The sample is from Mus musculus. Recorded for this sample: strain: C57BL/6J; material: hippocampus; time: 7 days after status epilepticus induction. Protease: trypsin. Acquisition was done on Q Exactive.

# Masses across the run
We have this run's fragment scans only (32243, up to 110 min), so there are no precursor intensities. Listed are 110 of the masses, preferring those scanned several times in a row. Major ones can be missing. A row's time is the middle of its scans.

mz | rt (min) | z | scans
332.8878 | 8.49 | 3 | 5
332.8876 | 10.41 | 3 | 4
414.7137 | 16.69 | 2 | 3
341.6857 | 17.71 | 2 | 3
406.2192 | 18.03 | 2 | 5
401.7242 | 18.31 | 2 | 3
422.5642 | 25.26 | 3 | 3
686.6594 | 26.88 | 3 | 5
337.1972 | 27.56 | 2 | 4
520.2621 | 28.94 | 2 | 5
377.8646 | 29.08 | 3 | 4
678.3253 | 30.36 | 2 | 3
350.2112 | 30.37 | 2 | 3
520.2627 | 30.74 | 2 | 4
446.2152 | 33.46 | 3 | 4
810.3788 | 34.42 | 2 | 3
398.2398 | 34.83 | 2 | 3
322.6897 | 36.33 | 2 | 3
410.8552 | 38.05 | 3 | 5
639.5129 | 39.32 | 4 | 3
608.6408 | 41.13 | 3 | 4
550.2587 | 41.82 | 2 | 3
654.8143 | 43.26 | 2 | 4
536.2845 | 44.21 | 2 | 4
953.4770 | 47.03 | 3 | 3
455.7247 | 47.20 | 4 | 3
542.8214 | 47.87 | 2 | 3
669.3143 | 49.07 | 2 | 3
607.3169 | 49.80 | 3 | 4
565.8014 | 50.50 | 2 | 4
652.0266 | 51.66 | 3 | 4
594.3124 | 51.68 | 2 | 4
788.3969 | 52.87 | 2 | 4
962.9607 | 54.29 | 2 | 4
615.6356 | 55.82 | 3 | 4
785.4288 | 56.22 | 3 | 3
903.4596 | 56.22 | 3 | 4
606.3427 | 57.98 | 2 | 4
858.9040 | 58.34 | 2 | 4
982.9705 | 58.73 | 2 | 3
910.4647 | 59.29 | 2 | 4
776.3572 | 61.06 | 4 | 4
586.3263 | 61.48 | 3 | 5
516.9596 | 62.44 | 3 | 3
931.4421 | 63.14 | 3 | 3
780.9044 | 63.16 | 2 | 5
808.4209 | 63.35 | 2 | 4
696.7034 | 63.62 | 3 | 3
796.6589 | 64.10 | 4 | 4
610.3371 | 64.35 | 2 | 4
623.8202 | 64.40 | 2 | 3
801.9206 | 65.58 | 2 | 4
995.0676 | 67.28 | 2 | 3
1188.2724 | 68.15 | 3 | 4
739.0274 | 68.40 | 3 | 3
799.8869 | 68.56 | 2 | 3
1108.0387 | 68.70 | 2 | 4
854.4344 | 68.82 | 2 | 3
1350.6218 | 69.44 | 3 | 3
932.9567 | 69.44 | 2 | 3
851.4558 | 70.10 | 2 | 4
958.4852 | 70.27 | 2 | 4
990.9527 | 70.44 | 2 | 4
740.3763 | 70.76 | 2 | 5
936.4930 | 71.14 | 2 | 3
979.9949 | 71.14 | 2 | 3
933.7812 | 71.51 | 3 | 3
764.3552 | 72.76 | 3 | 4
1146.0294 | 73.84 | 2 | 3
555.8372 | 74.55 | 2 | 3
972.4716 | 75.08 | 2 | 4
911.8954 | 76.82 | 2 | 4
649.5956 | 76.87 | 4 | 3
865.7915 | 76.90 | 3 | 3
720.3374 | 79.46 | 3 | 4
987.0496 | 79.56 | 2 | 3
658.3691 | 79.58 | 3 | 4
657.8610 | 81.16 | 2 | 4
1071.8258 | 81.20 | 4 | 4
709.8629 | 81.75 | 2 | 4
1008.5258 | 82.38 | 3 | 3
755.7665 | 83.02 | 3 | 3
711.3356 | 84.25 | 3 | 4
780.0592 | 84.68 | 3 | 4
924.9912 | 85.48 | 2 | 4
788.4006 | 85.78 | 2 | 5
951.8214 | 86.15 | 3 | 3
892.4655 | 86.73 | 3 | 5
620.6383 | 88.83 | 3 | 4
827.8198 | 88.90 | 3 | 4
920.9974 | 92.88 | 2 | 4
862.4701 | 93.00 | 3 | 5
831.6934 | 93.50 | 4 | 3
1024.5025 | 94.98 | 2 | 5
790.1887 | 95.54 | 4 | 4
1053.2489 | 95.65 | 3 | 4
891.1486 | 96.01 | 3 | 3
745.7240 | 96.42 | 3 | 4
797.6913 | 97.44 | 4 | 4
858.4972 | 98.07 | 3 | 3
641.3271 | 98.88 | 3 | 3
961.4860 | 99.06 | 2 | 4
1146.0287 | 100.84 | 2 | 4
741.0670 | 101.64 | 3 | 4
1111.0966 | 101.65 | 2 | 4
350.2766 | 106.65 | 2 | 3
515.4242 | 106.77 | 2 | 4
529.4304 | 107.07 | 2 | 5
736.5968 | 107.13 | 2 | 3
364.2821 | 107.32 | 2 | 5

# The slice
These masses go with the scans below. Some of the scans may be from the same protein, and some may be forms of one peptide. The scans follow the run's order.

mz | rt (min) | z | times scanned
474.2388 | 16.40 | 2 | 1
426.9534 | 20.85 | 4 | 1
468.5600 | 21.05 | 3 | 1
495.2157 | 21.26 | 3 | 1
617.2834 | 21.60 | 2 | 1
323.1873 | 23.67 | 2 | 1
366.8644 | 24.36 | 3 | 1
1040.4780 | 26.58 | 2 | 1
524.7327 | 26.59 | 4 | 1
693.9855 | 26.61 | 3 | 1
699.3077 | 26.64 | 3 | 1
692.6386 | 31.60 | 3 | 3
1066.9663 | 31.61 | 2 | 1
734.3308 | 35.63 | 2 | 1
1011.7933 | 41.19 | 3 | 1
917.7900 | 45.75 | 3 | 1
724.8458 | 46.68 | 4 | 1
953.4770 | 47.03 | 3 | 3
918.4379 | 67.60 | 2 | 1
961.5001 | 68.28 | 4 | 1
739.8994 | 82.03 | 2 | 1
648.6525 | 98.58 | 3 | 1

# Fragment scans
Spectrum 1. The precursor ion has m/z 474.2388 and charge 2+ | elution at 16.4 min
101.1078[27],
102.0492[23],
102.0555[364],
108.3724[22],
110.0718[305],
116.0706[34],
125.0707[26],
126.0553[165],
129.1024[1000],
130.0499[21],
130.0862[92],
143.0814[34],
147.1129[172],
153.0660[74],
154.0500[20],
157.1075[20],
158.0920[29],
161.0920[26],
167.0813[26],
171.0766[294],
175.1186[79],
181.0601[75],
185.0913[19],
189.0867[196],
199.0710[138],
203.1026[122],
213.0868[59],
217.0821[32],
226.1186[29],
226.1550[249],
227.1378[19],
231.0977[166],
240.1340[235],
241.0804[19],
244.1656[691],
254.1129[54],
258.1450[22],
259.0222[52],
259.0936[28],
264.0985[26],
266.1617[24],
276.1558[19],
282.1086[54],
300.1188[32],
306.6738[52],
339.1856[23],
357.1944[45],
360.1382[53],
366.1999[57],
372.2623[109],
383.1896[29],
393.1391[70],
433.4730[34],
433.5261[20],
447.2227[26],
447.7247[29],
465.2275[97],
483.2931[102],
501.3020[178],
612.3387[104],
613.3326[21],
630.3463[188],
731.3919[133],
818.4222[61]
Likeliest peptide: ESTEEKPK (99%)
From: Brain acid soluble protein 1 (Basp1, Q91XV3)
Interpreted peaks: y1-18 at 129.1024 | y2 at 244.1656 | a1 at 102.0555 | y2-18 at 226.1550 | int(EK-18) at 240.1340 | a2 at 189.0867 | y5 at 630.3463 | y4 at 501.3020 | y1 at 147.1129 | int(TE) at 231.0977 | b2-18 at 199.0710 | y6 at 731.3919 | int(TE-28) at 203.1026 | y3 at 372.2623 | y5-18 at 612.3387 | y4-18 at 483.2931 | parent-18^2 at 465.2275 | y1-17 at 130.0862 | y7 at 818.4222 | int(TE-18) at 213.0868 | y6^2 at 366.1999 | int(TEE) at 360.1382 | y5-18^2 at 306.6738 | y6-18^2 at 357.1944 | b2 at 217.0821 | b3-18 at 300.1188 | int(EE) at 259.0936 | imm. K at 101.1078 | int(EK) at 258.1450 | int(EE-18) at 241.0804 | y2-17 at 227.1378

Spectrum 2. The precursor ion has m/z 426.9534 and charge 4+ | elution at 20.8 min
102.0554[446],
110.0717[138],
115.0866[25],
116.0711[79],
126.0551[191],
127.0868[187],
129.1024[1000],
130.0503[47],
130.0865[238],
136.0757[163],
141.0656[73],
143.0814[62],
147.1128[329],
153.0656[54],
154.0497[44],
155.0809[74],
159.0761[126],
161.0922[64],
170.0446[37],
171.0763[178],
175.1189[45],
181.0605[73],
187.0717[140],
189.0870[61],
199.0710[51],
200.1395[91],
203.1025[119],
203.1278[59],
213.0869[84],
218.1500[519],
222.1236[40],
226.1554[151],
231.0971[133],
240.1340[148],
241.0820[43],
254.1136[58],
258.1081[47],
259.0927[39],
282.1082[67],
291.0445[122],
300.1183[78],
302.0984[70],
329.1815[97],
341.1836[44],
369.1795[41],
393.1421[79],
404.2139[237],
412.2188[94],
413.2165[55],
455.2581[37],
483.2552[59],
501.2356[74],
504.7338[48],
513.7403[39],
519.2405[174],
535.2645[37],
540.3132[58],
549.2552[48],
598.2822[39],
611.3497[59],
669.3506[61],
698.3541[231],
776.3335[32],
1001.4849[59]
Likeliest peptide: ESTEEKPKDAADGEAK (90%)
From: Brain acid soluble protein 1 (Basp1, Q91XV3)
Interpreted peaks: y1-18 at 129.1024 | y2 at 218.1500 | a1 at 102.0554 | y1 at 147.1128 | y1-17 at 130.0865 | y4 at 404.2139 | y5 at 519.2405 | y3-18 at 329.1815 | int(PKDA) at 412.2188 | y2-18 at 200.1395 | b3-18 at 300.1183 | y5-18 at 501.2356 | int(DGE) at 302.0984 | a2 at 189.0870 | y10 at 1001.4849 | int(PKDAA) at 483.2552 | b2-18 at 199.0710 | b10-18^2 at 549.2552 | int(DAA) at 258.1081 | int(PKD) at 341.1836 | int(PKDAAD) at 598.2822 | b9-18^2 at 513.7403

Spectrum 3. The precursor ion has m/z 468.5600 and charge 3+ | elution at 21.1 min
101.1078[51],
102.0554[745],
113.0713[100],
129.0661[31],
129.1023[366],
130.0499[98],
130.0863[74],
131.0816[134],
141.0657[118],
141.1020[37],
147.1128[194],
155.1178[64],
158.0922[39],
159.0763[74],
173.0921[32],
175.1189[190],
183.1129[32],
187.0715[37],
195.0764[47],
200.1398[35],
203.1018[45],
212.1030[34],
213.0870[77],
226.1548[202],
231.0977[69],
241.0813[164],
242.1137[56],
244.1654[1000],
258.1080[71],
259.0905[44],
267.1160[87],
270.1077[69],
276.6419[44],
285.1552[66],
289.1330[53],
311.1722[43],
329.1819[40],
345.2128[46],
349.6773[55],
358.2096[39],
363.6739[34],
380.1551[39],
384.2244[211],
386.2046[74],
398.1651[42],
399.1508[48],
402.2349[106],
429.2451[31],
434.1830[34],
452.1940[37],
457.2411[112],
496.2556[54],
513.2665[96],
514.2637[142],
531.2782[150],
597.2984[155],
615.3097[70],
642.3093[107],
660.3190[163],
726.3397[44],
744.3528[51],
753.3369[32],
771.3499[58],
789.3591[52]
Likeliest peptide: KAEGAGTEEEGTPK (99%)
From: Brain acid soluble protein 1 (Basp1, Q91XV3)
Interpreted peaks: y2 at 244.1654 | imm. E at 102.0554 | y1-18 at 129.1023 | y4-18 at 384.2244 | y2-18 at 226.1548 | y1 at 147.1128 | int(EE-18) at 241.0813 | y6 at 660.3190 | b7-18 at 597.2984 | y5 at 531.2782 | b6 at 514.2637 | int(GT-28) at 131.0816 | int(GT-18) at 141.0657 | b5 at 457.2411 | y6-18 at 642.3093 | y4 at 402.2349 | y5-18 at 513.2665 | int(TE-18) at 213.0870 | int(GT) at 159.0763 | y1-17 at 130.0863 | b4 at 386.2046 | int(AEG) at 258.1080 | b7 at 615.3097 | int(TE) at 231.0977 | y7-18 at 771.3499 | b6-18 at 496.2556 | y7 at 789.3591 | b8 at 744.3528 | a1 at 101.1078 | y3 at 345.2128 | int(TE-28) at 203.1018 | b8-18 at 726.3397 | int(EE) at 259.0905 | b3-18 at 311.1722 | b3 at 329.1819 | a4 at 358.2096 | int(EG) at 187.0715 | b2 at 200.1398 | b8-18^2 at 363.6739 | b2-17 at 183.1129 | a5 at 429.2451 | int(GA) at 129.0661

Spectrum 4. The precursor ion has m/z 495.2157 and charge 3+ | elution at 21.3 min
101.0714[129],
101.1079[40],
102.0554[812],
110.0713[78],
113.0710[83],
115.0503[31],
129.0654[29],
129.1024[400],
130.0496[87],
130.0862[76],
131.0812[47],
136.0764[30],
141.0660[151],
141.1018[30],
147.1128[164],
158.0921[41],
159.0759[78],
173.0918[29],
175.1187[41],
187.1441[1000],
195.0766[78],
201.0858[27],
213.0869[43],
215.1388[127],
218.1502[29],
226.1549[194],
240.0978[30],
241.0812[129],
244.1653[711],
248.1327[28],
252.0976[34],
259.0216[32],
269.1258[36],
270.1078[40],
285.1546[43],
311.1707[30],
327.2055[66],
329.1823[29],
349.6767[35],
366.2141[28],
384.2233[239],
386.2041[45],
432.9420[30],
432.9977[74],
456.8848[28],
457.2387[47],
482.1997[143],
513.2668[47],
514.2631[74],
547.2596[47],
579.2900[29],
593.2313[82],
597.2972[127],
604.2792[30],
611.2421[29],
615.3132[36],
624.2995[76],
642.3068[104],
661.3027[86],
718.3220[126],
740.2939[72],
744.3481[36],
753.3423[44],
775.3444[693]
Relative to scan 3, this peptide measures about 79.97 Da heavier. Recurring here: that scan's b3, b4, b5, b6, b7, b8, y1 and y2. Moved by the same mass: that scan's y4 to 482.1997, y5 to 611.2421, y6 to 740.2939.
Likeliest peptide: KAEGAGTEEEGT[+79.9663]PK (99%)
From: Brain acid soluble protein 1 (Basp1, Q91XV3)
Interpreted peaks: imm. E at 102.0554 | y2 at 244.1653 | y1-18 at 129.1024 | y4-98 at 384.2233 | y2-18 at 226.1549 | y1 at 147.1128 | y4 at 482.1997 | b7-18 at 597.2972 | y6-98 at 642.3068 | y5-18 at 593.2313 | y1-17 at 130.0862 | b6 at 514.2631 | y6 at 740.2939 | y3-98 at 327.2055 | y5-98 at 513.2668 | b5 at 457.2387 | b4 at 386.2041 | a1 at 101.1079 | b7 at 615.3132 | b8 at 744.3481 | b3-18 at 311.1707 | y5 at 611.2421 | b3 at 329.1823

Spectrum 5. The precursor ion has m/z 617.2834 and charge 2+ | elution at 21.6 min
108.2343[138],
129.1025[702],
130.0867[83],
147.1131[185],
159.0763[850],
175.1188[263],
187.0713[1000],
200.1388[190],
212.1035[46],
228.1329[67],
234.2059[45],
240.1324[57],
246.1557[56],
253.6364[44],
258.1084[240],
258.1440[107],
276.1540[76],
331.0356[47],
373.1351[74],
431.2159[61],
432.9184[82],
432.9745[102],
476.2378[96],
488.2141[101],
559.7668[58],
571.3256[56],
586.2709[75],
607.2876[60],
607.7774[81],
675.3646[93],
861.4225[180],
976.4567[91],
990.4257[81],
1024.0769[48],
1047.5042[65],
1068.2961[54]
Likeliest peptide: DAADGEAKAEEK (99%)
From: Brain acid soluble protein 1 (Basp1, Q91XV3)
Interpreted peaks: b2 at 187.0713 | a2 at 159.0763 | y1-18 at 129.1025 | b3 at 258.1084 | int(AK) at 200.1388 | y1 at 147.1131 | y8 at 861.4225 | y2-18 at 258.1440 | y4 at 476.2378 | y6 at 675.3646 | y9 at 976.4567 | y1-17 at 130.0867 | y2 at 276.1540 | b4 at 373.1351 | y10 at 1047.5042 | y8^2 at 431.2159 | y11^2 at 559.7668

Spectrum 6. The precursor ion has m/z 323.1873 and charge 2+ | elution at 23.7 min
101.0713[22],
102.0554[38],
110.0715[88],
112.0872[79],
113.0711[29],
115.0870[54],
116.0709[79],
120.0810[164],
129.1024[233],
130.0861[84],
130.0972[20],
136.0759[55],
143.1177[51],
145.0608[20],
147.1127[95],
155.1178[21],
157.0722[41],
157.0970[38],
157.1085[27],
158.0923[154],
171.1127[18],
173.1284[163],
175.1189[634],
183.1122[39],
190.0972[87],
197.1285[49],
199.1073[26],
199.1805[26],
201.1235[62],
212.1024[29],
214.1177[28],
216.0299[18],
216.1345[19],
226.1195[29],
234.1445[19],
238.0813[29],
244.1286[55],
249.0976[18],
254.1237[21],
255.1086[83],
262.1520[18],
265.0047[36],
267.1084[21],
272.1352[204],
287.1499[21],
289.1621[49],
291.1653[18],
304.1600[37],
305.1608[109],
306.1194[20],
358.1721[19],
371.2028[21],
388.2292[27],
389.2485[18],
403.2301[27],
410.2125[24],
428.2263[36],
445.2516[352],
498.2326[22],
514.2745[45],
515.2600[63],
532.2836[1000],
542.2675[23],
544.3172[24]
Likeliest peptide: LSGAAAR (90%)
From: Cyclin-dependent kinase 4 inhibitor D (Cdkn2d, Q60773)
Interpreted peaks: y6 at 532.2836 | y1 at 175.1189 | y5 at 445.2516 | a2 at 173.1284 | y1-17 at 158.0923 | imm. R-17 at 112.0872 | y6-17 at 515.2600 | b2 at 201.1235 | y6-18 at 514.2745 | b2-18 at 183.1122 | y5-17 at 428.2263 | int(AAA) at 214.1177 | y4 at 388.2292 | y1-18 at 157.1085 | y4-17 at 371.2028 | int(SG) at 145.0608

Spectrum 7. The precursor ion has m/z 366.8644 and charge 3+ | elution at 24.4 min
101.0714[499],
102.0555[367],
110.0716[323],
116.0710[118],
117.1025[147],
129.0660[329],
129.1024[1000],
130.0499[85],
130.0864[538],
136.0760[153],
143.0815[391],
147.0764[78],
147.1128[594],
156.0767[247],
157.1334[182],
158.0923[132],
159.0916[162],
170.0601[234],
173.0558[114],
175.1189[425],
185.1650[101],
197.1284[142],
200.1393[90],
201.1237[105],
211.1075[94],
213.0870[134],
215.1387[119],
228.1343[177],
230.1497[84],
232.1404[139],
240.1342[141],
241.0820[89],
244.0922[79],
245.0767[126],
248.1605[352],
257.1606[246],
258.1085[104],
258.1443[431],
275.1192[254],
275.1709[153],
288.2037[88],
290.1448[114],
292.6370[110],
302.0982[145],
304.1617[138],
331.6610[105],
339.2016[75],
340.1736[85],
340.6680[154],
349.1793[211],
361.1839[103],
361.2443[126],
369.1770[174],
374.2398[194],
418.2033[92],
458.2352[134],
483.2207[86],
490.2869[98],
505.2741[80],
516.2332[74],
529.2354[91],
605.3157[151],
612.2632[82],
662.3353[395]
Likeliest peptide: [-17.0265]-QEKENIINK (95%)
From: Tripartite motif-containing 12C (Trim12c, D3Z3L3)
Interpreted peaks: y1-18 at 129.1024 | y1 at 147.1128 | y1-17 at 130.0864 | imm. Q at 101.0714 | imm. E at 102.0555 | y3 at 374.2398 | b3 at 369.1770 | a2 at 213.0870 | b2 at 241.0820 | b5 at 612.2632

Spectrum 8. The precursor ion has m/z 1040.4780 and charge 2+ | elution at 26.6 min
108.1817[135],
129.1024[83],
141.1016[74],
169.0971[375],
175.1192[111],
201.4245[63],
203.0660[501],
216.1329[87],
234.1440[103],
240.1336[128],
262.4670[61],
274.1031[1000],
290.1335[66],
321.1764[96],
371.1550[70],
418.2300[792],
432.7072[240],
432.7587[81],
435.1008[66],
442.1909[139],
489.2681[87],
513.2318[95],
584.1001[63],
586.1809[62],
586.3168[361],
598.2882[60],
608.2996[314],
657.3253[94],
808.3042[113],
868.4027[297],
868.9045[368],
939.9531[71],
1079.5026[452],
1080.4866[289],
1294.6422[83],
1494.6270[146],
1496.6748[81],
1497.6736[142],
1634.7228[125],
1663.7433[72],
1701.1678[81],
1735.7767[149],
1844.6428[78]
Likeliest peptide: SDAAPAASDSKPSSAEPAPSSK + a sodium ion in place of a proton (+21.982 Da) (site open) (90%)
From: Brain acid soluble protein 1 (Basp1, Q91XV3)
Interpreted peaks: b3 at 274.1031 | y4 at 418.2300 | b2 at 203.0660 | y11 at 1079.5026 | int(AP) at 169.0971 | y18^2 isotope at 868.9045 | y6 at 586.3168 | y18^2 at 868.4027 | b12-18 at 1080.4866 | y18 at 1735.7767 | b16 at 1494.6270 | y15 isotope at 1497.6736 | b5 at 442.1909 | int(AAP) at 240.1336 | y2 at 234.1440 | y3 at 321.1764 | b6 at 513.2318 | y5 at 489.2681 | y2-18 at 216.1329 | y1-18 at 129.1024 | y13 at 1294.6422 | y15 at 1496.6748 | int(AP-28) at 141.1016

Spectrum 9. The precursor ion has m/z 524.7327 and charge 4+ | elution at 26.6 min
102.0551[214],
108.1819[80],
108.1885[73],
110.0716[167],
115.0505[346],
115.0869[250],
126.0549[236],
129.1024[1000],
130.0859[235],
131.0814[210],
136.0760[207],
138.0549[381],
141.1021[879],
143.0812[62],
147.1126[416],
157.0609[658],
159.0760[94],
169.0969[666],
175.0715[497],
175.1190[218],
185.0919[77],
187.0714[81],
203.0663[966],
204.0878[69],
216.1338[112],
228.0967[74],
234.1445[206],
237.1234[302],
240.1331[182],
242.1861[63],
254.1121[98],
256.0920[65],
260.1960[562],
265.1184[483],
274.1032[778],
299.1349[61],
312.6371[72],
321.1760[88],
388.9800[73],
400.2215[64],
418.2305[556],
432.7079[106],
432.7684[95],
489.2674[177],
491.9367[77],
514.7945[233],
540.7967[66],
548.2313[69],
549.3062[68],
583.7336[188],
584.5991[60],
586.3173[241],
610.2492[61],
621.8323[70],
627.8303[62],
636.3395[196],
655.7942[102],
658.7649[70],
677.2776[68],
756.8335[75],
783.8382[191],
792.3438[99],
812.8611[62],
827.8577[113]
Relative to scan 8, this peptide measures about 15.96 Da heavier. Recurring here: that scan's b2, b3, y2, y3, y4, y5 and y6.
Likeliest peptide: SDAAPAASDSKPSSAEPAPSSK and a calcium ion in place of two protons (+37.947 Da), position not fixed by the fragments (90%)
From: Brain acid soluble protein 1 (Basp1, Q91XV3)
Interpreted peaks: y1-18 at 129.1024 | b2 at 203.0663 | b3 at 274.1032 | y4 at 418.2305 | a2 at 175.0715 | y1 at 147.1126 | y6 at 586.3173 | y1-17 at 130.0859 | y2 at 234.1445 | y16-17^2 at 783.8382 | int(AAP) at 240.1331 | y5 at 489.2674 | y17^2 at 827.8577 | y2-18 at 216.1338 | y13^2 at 655.7942 | y16^2 at 792.3438 | y3 at 321.1760 | y15^2 at 756.8335 | y11^2 at 548.2313 | b3-18 at 256.0920 | y4-18 at 400.2215 | y18^3 at 584.5991

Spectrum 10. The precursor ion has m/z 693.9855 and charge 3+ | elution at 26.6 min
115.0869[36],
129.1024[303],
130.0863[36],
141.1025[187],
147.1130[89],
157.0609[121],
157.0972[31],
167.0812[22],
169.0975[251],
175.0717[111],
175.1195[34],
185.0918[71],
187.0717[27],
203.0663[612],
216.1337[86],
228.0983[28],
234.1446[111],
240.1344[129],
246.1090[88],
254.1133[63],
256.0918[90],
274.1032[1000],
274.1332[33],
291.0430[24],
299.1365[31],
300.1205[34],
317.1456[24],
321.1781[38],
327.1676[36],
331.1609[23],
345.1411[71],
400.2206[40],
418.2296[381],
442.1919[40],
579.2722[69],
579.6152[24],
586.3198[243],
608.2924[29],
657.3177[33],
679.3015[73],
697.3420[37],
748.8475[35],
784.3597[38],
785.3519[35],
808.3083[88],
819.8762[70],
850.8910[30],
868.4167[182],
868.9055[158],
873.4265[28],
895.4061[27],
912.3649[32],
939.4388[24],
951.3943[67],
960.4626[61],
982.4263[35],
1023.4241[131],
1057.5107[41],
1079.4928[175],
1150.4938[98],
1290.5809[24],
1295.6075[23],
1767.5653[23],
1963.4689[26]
Same neutral mass as scan 8, in a different charge state and at about the same time. A modification may sit on another residue here, which would move the fragments between the two sites. Recurring here: scan 8's b2, b3, b5, y2, y3, y4, y6 and y18^2.
Likeliest peptide: SDAAPAASDSKPSSAEPAPSSK, carrying a sodium ion in place of a proton (+21.982 Da) at an undetermined site (90%)
From: Brain acid soluble protein 1 (Basp1, Q91XV3)
Interpreted peaks: b3 at 274.1032 | b2 at 203.0663 | y4 at 418.2296 | y1-18 at 129.1024 | int(AP) at 169.0975 | y6 at 586.3198 | int(AP-28) at 141.1025 | y18^2 at 868.4167 | b11 at 1023.4241 | int(AAP) at 240.1344 | a2 at 175.0717 | y2 at 234.1446 | b3-18 at 256.0918 | y1 at 147.1130 | a3 at 246.1090 | b9 at 808.3083 | y2-18 at 216.1337 | b4 at 345.1411 | int(PS) at 185.0918 | y17^2 at 819.8762 | y10 at 960.4626 | y11 at 1057.5107 | b5 at 442.1919 | y4-18 at 400.2206 | y16^2 at 784.3597 | y3 at 321.1781 | y7-18 at 697.3420 | y1-17 at 130.0863 | int(PAAS) at 327.1676 | y15^2 at 748.8475 | int(PS-28) at 157.0972 | y9 at 873.4265 | y19-17^2 at 895.4061 | int(DA) at 187.0717 | a4 at 317.1456 | y20^2 at 939.4388 | int(PS-18) at 167.0812

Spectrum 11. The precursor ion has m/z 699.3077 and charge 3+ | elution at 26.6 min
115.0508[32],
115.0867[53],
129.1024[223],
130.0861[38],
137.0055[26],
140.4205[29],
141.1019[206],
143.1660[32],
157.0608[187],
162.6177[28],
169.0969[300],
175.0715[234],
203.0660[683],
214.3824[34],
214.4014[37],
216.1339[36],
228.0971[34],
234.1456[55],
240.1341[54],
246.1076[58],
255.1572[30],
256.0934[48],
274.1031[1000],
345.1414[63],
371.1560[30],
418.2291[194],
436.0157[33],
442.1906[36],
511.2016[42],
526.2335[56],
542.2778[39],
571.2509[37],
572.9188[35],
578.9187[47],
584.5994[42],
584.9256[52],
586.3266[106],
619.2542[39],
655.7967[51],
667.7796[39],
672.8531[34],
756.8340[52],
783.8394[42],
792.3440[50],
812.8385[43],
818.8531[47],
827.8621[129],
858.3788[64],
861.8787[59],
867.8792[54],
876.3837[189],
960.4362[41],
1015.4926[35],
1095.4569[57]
Same neutral mass as scan 9, at another charge and at about the same time. The peaks in common include that scan's b3, y2, y4, y6, y13^2, y15^2, y16^2 and y17^2.
Likeliest peptide: SDAAPAASDSKPSSAEPAPSSK, carrying a calcium ion in place of two protons (+37.947 Da) at an undetermined site (90%)
From: Brain acid soluble protein 1 (Basp1, Q91XV3)
Interpreted peaks: b3 at 274.1031 | b2 at 203.0660 | int(AP) at 169.0969 | a2 at 175.0715 | y1-18 at 129.1024 | int(AP-28) at 141.1019 | y4 at 418.2291 | y18^2 at 876.3837 | y17^2 at 827.8621 | y6 at 586.3266 | b4 at 345.1414 | a3 at 246.1076 | y11 at 1095.4569 | y2 at 234.1456 | y18-17^2 at 867.8792 | int(AAP) at 240.1341 | y15^2 at 756.8340 | y13^2 at 655.7967 | y16^2 at 792.3440 | b3-18 at 256.0934 | y17-18^2 at 818.8531 | y16-17^2 at 783.8394 | y1-17 at 130.0861 | y2-18 at 216.1339 | b5 at 442.1906

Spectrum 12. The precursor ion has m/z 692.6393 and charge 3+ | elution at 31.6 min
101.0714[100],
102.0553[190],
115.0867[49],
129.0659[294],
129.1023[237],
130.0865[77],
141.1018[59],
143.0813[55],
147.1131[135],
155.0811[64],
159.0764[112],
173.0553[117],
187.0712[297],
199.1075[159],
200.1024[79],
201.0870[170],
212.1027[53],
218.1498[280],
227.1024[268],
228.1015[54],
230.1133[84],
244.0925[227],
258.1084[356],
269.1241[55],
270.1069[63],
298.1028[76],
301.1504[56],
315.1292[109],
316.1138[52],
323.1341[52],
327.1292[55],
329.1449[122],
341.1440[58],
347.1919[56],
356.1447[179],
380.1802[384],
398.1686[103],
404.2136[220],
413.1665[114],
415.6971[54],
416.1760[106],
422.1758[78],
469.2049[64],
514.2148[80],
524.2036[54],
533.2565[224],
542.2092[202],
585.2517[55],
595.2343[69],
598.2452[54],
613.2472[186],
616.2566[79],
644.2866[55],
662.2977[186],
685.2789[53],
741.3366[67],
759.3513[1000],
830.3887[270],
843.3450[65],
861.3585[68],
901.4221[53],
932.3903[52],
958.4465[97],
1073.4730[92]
Likeliest peptide: AGEASAESTGAADGAAPEEGEAK (99%)
From: Brain acid soluble protein 1 (Basp1, Q91XV3)
Interpreted peaks: y7 at 759.3513 | y7^2 at 380.1802 | b3 at 258.1084 | int(GE) at 187.0712 | b2 at 129.0659 | y2 at 218.1498 | y8 at 830.3887 | int(PE) at 227.1024 | y1-18 at 129.1023 | int(ADG) at 244.0925 | y5 at 533.2565 | y4 at 404.2136 | int(PEEGE) at 542.2092 | imm. E at 102.0553 | y6 at 662.2977 | int(PEEGEA) at 613.2472 | int(PEE) at 356.1447 | int(EA) at 201.0870 | int(PE-28) at 199.1075 | y1 at 147.1131 | b4 at 329.1449 | int(DG) at 173.0553 | int(PEEG) at 413.1665 | int(AS) at 159.0764 | int(GAAD) at 315.1292 | b5 at 416.1760 | b5-18 at 398.1686 | a2 at 101.0714 | y10 at 958.4465 | y11 at 1073.4730 | a3 at 230.1133 | b7 at 616.2566 | int(GAA) at 200.1024 | y1-17 at 130.0865 | int(EEG-18) at 298.1028 | b10 at 861.3585 | y7-18 at 741.3366 | b10-18 at 843.3450 | b6-18 at 469.2049 | y3 at 347.1919 | a4 at 301.1504 | int(AA) at 143.0813 | y6-18 at 644.2866 | b7-18 at 598.2452 | y8^2 at 415.6971 | y9 at 901.4221 | b8-18 at 685.2789 | b11 at 932.3903 | int(EEG) at 316.1138 | int(AA-28) at 115.0867

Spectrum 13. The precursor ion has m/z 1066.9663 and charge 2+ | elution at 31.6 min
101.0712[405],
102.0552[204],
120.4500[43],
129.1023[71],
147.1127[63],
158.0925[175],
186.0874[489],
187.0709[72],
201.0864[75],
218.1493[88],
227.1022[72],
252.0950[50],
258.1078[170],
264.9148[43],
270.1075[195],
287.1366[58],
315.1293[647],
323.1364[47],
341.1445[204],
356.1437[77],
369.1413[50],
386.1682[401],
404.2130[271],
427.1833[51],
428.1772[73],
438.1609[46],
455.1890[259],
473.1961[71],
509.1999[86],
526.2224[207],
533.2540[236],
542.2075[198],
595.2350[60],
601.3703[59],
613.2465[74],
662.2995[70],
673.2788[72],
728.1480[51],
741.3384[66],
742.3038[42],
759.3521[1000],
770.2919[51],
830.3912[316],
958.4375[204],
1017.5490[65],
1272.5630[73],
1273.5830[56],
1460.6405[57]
Against scan 12, this peptide measures about 57.02 Da heavier. The peaks in common include scan 12's y1, y2, y4, y5, y6, y7, y8 and y10. Shifted by that mass: scan 12's b2 to 186.0874, b3 to 315.1293, b4 to 386.1682, b5 to 473.1961, b7 to 673.2788.
Likeliest peptide: [+57.0215]-AGEASAESTGAADGAAPEEGEAK (75%)
From: Brain acid soluble protein 1 (Basp1, Q91XV3), if the peptide is right
Interpreted peaks: y7 at 759.3521 | b3 at 315.1293 | b2 at 186.0874 | a1 at 101.0712 | b4 at 386.1682 | y8 at 830.3912 | y4 at 404.2130 | b5-18 at 455.1890 | y5 at 533.2540 | b6-18 at 526.2224 | imm. E at 102.0552 | y10 at 958.4375 | int(PEEGE) at 542.2075 | a2 at 158.0925 | int(GEA) at 258.1078 | y2 at 218.1493 | int(PEE) at 356.1437 | int(EA) at 201.0864 | int(PEEGEA) at 613.2465 | y14 at 1272.5630 | int(PE) at 227.1022 | int(GE) at 187.0709 | b7 at 673.2788 | b5 at 473.1961 | y1-18 at 129.1023 | y6 at 662.2995 | y7-18 at 741.3384 | y1 at 147.1127 | a3 at 287.1366 | y16 at 1460.6405 | int(APEE) at 427.1833 | b8-18 at 742.3038

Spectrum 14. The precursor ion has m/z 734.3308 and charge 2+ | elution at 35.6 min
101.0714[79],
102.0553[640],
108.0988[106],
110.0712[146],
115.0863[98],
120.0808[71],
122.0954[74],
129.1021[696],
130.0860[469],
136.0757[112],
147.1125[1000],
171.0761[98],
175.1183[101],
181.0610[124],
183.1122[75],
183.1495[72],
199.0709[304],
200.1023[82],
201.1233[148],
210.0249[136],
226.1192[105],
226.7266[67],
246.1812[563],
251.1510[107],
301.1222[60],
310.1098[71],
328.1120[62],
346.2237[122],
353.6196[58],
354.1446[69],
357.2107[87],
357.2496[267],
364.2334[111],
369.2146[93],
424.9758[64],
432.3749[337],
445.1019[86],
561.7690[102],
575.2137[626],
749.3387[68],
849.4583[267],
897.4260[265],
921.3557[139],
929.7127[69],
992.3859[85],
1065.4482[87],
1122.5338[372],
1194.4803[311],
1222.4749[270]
Likeliest peptide: ESEPQAAADATEVK with a sodium ion in place of a proton (+21.982 Da); the site is not settled (40%)
From: Brain acid soluble protein 1 (Basp1, Q91XV3), if the peptide is right
Interpreted peaks: y1 at 147.1125 | y1-18 at 129.1021 | a1 at 102.0553 | y2 at 246.1812 | y1-17 at 130.0860 | y11 at 1122.5338 | a12 at 1194.4803 | b2-18 at 199.0709 | b12 at 1222.4749 | y9 at 897.4260 | b9 at 921.3557 | int(PQ) at 226.1192 | y11^2 at 561.7690 | y3-18 at 357.2107 | b10 at 992.3859 | int(QA) at 200.1023 | imm. Q at 101.0714 | b3-18 at 328.1120

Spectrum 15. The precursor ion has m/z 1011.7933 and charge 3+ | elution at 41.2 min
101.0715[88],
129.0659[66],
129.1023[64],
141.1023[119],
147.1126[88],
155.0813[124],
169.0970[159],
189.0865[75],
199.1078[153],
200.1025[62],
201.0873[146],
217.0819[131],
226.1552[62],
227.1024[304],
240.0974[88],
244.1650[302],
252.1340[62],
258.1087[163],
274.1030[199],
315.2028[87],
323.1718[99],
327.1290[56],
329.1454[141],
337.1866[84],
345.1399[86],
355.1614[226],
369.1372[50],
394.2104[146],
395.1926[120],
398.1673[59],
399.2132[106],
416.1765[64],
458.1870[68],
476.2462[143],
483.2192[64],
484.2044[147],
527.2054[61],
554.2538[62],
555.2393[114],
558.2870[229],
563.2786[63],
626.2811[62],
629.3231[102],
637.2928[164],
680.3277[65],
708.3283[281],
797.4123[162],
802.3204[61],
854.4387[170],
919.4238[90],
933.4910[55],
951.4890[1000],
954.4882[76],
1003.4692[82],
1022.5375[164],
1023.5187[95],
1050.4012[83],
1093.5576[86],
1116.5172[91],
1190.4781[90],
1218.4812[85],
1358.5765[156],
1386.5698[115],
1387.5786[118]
Likeliest peptide: no confident match

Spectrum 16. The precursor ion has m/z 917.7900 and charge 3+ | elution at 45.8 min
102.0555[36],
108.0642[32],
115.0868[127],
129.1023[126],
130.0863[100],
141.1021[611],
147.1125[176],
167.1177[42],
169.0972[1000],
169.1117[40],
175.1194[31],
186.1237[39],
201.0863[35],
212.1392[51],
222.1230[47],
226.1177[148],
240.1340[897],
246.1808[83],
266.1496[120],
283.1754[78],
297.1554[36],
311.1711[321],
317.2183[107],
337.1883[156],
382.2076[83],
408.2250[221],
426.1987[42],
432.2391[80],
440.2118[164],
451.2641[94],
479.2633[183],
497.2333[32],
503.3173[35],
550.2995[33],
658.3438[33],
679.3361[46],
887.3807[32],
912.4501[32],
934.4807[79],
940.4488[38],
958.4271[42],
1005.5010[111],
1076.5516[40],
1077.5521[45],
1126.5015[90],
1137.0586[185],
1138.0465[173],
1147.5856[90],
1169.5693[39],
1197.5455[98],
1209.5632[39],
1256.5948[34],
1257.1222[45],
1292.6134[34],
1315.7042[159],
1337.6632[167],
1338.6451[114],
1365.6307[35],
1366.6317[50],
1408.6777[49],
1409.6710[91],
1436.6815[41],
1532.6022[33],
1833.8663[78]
Likeliest peptide: APAPAAPAAAEPQAEAPAAAASSEQSVAVK plus a sodium ion in place of a proton (+21.982 Da), site not determined (90%)
From: Brain acid soluble protein 1 (Basp1, Q91XV3)
Interpreted peaks: b2 at 169.0972 | b3 at 240.1340 | a2 at 141.1021 | int(APAA) at 311.1711 | b5 at 408.2250 | y24^2 at 1137.0586 | b6 at 479.2633 | y1 at 147.1125 | int(PAAAE) at 440.2118 | y14 at 1315.7042 | b4 at 337.1883 | int(PQ) at 226.1177 | y1-18 at 129.1023 | int(PAP) at 266.1496 | y10 at 1005.5010 | y3 at 317.2183 | y1-17 at 130.0863 | a6 at 451.2641 | y12 at 1147.5856 | y2 at 246.1808 | int(PAAAA) at 382.2076 | y9 at 934.4807 | y19 at 1833.8663 | a3 at 212.1392 | b15 isotope at 1366.6317 | a16 at 1408.6777 | b3-18 at 222.1230 | y11 isotope at 1077.5521 | int(AEPQ) at 426.1987 | b16 at 1436.6815 | y11 at 1076.5516 | imm. E at 102.0555 | int(PQA) at 297.1554 | int(AE) at 201.0863 | y5 at 503.3173 | b15 at 1365.6307 | y27^2 at 1256.5948 | y14^2 at 658.3438

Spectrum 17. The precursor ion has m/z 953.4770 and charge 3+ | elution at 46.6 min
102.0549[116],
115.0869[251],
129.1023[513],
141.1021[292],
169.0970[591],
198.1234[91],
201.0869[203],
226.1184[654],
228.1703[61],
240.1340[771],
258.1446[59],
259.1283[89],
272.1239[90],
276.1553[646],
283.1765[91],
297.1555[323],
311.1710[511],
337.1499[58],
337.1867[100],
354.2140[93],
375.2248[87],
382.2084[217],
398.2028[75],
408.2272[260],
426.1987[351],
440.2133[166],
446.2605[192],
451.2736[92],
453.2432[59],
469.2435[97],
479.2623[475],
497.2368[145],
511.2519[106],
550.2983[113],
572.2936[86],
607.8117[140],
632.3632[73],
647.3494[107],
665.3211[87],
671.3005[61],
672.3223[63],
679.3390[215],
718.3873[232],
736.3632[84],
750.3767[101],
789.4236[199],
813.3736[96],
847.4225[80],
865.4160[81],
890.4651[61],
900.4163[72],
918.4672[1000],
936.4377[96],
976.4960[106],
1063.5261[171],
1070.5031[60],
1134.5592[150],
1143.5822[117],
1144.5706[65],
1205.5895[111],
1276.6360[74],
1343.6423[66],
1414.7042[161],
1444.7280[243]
Relative to scan 16, this peptide measures about 107.06 Da heavier. The peaks in common include that scan's b2, b3, b4, b5 and b6.
Likeliest peptide: APAPAAPAAAEPQAEAPAAAASSEQSVAVKE (98%)
From: Brain acid soluble protein 1 (Basp1, Q91XV3)
Interpreted peaks: b11 at 918.4672 | b3 at 240.1340 | int(PQ) at 226.1184 | y2 at 276.1553 | b2 at 169.0970 | int(APAA) at 311.1710 | b6 at 479.2623 | int(AEPQ) at 426.1987 | int(PQA) at 297.1555 | a2 at 141.1021 | b5 at 408.2272 | y15 at 1444.7280 | b9 at 718.3873 | int(PAAAA) at 382.2084 | int(AE) at 201.0869 | b10 at 789.4236 | y4 at 446.2605 | y10 at 1063.5261 | int(PAAAE) at 440.2133 | b16 at 1414.7042 | y11 at 1134.5592 | int(PQAEA) at 497.2368 | b13 at 1143.5822 | imm. E at 102.0549 | y12 at 1205.5895 | b8 at 647.3494 | y9 at 976.4960 | b4 at 337.1867 | int(PAAAAS) at 469.2435 | int(PQ-28) at 198.1234 | int(AAE) at 272.1239 | y2-17 at 259.1283 | y3 at 375.2248 | y13 at 1276.6360 | y6 at 632.3632 | int(VK) at 228.1703 | y2-18 at 258.1446

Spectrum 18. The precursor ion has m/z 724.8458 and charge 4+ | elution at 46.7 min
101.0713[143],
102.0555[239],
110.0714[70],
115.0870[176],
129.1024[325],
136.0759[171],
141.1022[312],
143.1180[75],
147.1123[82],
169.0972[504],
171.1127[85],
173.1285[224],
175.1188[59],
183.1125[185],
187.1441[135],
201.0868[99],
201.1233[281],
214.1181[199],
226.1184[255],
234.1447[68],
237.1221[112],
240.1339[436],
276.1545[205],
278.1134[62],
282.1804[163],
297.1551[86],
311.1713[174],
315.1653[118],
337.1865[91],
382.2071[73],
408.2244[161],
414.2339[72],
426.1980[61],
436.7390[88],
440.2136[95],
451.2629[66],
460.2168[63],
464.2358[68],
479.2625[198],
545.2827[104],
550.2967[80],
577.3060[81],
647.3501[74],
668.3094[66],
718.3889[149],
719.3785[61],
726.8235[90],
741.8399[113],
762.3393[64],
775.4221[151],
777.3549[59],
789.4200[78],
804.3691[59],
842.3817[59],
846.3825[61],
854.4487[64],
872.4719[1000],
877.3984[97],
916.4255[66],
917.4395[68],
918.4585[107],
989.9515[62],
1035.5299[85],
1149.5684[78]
Likeliest peptide: unassigned

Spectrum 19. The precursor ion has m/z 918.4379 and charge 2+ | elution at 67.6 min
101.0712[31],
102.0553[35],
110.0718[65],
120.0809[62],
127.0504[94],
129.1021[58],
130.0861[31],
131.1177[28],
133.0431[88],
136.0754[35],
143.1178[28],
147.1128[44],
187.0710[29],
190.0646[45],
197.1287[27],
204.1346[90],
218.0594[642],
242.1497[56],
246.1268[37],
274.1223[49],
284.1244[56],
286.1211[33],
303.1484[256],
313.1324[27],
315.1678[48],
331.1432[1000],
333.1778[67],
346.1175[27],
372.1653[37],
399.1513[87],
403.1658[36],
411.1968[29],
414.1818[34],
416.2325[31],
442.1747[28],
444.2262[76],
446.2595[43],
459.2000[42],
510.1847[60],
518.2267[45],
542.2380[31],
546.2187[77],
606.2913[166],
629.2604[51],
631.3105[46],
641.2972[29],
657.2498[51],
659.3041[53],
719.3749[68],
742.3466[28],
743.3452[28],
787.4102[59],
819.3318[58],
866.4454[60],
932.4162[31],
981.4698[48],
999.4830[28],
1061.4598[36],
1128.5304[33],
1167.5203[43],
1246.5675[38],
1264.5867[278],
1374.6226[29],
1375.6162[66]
Likeliest peptide: C[+57.0215]GIIQPGEDFLC[+57.0215]LEGK (99%)
From: Calcium-transporting ATPase (Atp2b3, Q0VF55)
Interpreted peaks: b3 at 331.1432 | b2 at 218.0594 | y11 at 1264.5867 | a3 at 303.1484 | y5 at 606.2913 | y2 at 204.1346 | a1 at 133.0431 | int(PGED) at 399.1513 | int(PGEDF) at 546.2187 | b4 at 444.2262 | y6 at 719.3749 | y3 at 333.1778 | y12-17 at 1375.6162 | imm. F at 120.0809 | y7 at 866.4454 | y1-18 at 129.1021 | int(PGE) at 284.1244 | int(IQ) at 242.1497 | int(PGEDFL) at 659.3041 | int(LC[+57.0215]) at 274.1223 | y8 at 981.4698 | y3-18 at 315.1678 | a2 at 190.0646 | y1 at 147.1128 | y4 at 446.2595 | y11-18 at 1246.5675 | int(LC[+57.0215]-28) at 246.1268 | int(C[+57.0215]LE) at 403.1658 | imm. E at 102.0553 | a4 at 416.2325 | imm. Q at 101.0712 | y1-17 at 130.0861 | y12-18 at 1374.6226 | int(GE) at 187.0710 | b3-18 at 313.1324

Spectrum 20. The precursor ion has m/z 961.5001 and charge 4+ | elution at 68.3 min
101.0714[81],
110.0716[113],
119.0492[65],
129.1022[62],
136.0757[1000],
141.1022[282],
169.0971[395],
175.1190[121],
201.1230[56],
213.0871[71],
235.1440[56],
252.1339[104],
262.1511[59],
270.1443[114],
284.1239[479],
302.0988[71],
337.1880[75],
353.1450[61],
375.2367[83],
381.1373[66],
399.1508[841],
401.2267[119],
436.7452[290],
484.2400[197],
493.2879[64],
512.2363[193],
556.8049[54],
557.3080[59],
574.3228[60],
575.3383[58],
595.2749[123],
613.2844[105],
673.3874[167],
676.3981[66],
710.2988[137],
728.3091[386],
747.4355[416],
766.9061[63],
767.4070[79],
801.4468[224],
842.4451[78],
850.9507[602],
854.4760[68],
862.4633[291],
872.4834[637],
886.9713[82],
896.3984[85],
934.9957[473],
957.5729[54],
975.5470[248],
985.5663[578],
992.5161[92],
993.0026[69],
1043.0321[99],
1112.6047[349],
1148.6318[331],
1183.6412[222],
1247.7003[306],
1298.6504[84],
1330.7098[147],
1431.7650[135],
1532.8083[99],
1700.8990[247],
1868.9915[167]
Likeliest peptide: KGSITSVQAIYVPADDLTDPAPATTFAHLDATTVLSR (99%)
From: ATP synthase F(1) complex catalytic subunit beta, mitochondrial (Atp5f1b, P56480)
Interpreted peaks: imm. Y at 136.0757 | int(PADD) at 399.1508 | b9 at 872.4834 | y16^2 at 850.9507 | b10 at 985.5663 | int(PAD) at 284.1239 | y18^2 at 934.9957 | y7 at 747.4355 | b2-17 at 169.0971 | y10 at 1112.6047 | b11 at 1148.6318 | b12 at 1247.7003 | y8 at 862.4633 | b9^2 at 436.7452 | y9 at 975.5470 | y16 at 1700.8990 | b8 at 801.4468 | y11 at 1183.6412 | int(PADDL) at 512.2363 | b7 at 673.3874 | y18 at 1868.9915 | y12 at 1330.7098 | y13 at 1431.7650 | y1 at 175.1190 | b8^2 at 401.2267 | int(PAT) at 270.1443 | imm. H at 110.0716 | int(PADDLT) at 613.2844 | int(PAT-18) at 252.1339 | y14 at 1532.8083 | y20^2 at 1043.0321 | y19^2 at 992.5161 | y25^2 at 1298.6504 | y3 at 375.2367 | imm. Q at 101.0714 | y14^2 isotope at 767.4070 | y16-17^2 at 842.4451 | int(PAPA) at 337.1880 | int(DP) at 213.0871 | int(ADD) at 302.0988 | b9-18 at 854.4760 | y6 at 676.3981 | b10^2 at 493.2879 | y14^2 at 766.9061 | b6 at 574.3228 | y10^2 isotope at 557.3080 | y2 at 262.1511 | int(SI) at 201.1230 | b5-18^2 at 235.1440 | y10^2 at 556.8049 | a10 at 957.5729

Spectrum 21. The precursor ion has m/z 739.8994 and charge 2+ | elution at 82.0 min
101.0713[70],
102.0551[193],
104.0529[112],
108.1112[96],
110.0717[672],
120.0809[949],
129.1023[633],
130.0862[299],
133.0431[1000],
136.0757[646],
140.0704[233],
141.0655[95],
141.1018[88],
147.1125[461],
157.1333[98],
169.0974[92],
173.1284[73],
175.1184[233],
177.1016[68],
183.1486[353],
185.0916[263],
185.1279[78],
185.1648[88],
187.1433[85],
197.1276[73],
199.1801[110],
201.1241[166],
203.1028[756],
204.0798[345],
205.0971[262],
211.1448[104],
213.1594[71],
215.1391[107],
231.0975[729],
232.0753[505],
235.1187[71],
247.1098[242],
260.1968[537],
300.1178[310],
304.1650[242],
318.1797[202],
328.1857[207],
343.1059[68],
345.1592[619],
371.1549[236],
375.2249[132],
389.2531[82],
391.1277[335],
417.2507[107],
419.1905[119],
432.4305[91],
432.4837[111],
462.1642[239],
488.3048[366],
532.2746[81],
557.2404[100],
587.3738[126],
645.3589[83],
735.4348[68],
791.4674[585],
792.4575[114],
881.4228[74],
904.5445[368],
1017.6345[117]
Likeliest peptide: TEC[+57.0215]ALLGFVLDLK (99%)
From: Calcium-transporting ATPase (Atp2b3, Q0VF55)
Interpreted peaks: imm. C(cam) at 133.0431 | imm. F at 120.0809 | a2 at 203.1028 | b2 at 231.0975 | y1-18 at 129.1023 | int(C[+57.0215]AL) at 345.1592 | y7 at 791.4674 | y2 at 260.1968 | y1 at 147.1125 | y8 at 904.5445 | y4 at 488.3048 | b3 at 391.1277 | y1-17 at 130.0862 | int(GFV) at 304.1650 | b4 at 462.1642 | int(VLD) at 328.1857 | int(LGF) at 318.1797 | imm. E at 102.0551 | y3 at 375.2249 | y5 at 587.3738 | y9 at 1017.6345 | int(LGFV) at 417.2507 | b5-18 at 557.2404

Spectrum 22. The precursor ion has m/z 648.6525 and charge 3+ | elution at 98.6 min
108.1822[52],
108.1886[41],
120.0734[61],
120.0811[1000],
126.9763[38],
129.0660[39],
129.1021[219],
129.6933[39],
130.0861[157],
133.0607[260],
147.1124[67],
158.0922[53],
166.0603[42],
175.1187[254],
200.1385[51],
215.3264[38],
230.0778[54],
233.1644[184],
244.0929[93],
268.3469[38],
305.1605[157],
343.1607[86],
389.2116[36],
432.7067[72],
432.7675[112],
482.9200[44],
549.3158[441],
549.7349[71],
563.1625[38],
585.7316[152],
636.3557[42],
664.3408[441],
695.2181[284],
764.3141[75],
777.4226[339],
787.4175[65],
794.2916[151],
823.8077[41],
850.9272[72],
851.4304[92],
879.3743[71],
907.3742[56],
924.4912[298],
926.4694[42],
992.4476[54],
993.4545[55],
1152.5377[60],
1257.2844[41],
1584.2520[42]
Likeliest peptide: DQEGQDVLLFIDNIFR plus a sodium ion in place of a proton (+21.982 Da), site not determined (90%)
From: ATP synthase F(1) complex catalytic subunit beta, mitochondrial (Atp5f1b, P56480)
Interpreted peaks: imm. F at 120.0811 | y4 at 549.3158 | y5 at 664.3408 | y6 at 777.4226 | y7 at 924.4912 | b6 at 695.2181 | y1 at 175.1187 | y2-17 at 305.1605 | b7 at 794.2916 | b2 at 244.0929 | y14^2 isotope at 851.4304 | int(QDV) at 343.1607 | y14^2 at 850.9272 | a8 at 879.3743 | b8 at 907.3742 | int(DN) at 230.0778 | y1-17 at 158.0922 | b5-17 at 563.1625 | y6^2 at 389.2116

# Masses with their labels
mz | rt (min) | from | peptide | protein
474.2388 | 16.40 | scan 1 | ESTEEKPK | Basp1
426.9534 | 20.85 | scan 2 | ESTEEKPKDAADGEAK | Basp1
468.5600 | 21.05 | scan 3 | KAEGAGTEEEGTPK | Basp1
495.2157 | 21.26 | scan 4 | KAEGAGTEEEGT[+79.9663]PK | Basp1
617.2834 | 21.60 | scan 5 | DAADGEAKAEEK | Basp1
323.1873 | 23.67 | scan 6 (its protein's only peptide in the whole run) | LSGAAAR | Cdkn2d (rests on one peptide)
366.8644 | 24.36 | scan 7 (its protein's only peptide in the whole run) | [-17.0265]-QEKENIINK | Trim12c (rests on one peptide)
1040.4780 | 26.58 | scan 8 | SDAAPAASDSKPSSAEPAPSSK with a sodium ion in place of a proton (+21.982 Da) (unlocalised) | Basp1
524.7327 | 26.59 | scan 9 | SDAAPAASDSKPSSAEPAPSSK plus a calcium ion in place of two protons (+37.947 Da), site not determined | Basp1
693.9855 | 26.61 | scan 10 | SDAAPAASDSKPSSAEPAPSSK + a sodium ion in place of a proton (+21.982 Da) (site open) | Basp1
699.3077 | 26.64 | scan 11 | SDAAPAASDSKPSSAEPAPSSK with a calcium ion in place of two protons (+37.947 Da) (unlocalised) | Basp1
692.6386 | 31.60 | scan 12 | AGEASAESTGAADGAAPEEGEAK | Basp1
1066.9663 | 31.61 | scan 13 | [+57.0215]-AGEASAESTGAADGAAPEEGEAK (uncertain) | Basp1, if the peptide is right
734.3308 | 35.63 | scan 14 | ESEPQAAADATEVK and a sodium ion in place of a proton (+21.982 Da), position not fixed by the fragments (only a guess) | Basp1, if the peptide is right
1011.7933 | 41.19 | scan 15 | unlabelled | -
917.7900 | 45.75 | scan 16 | APAPAAPAAAEPQAEAPAAAASSEQSVAVK with a sodium ion in place of a proton (+21.982 Da); the site is not settled | Basp1
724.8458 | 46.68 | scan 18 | unlabelled | -
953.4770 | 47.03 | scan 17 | APAPAAPAAAEPQAEAPAAAASSEQSVAVKE | Basp1
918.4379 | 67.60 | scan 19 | C[+57.0215]GIIQPGEDFLC[+57.0215]LEGK | Atp2b3
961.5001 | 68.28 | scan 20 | KGSITSVQAIYVPADDLTDPAPATTFAHLDATTVLSR | Atp5f1b
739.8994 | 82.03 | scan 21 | TEC[+57.0215]ALLGFVLDLK | Atp2b3
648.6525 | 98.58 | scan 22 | DQEGQDVLLFIDNIFR and a sodium ion in place of a proton (+21.982 Da), position not fixed by the fragments | Atp5f1b

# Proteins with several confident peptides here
- Scans 1, 2, 3, 4, 5, 8, 9, 10, 11, 12, 16 and 17: 8 peptides of Brain acid soluble protein 1 (Basp1, Q91XV3). These scans cover residues 25-38, 53-72, 124-146, 160-181 and 196-226 of its 226 residues. Scans 13 and 14 may belong here too.
- Scans 19 and 21: 2 peptides of Calcium-transporting ATPase (Atp2b3, Q0VF55). These scans cover residues 543-555 and 719-734 of its 1220 residues.
- Scans 20 and 22: 2 peptides of ATP synthase F(1) complex catalytic subunit beta, mitochondrial (Atp5f1b, P56480). These scans cover residues 295-310 and 351-387 of its 529 residues.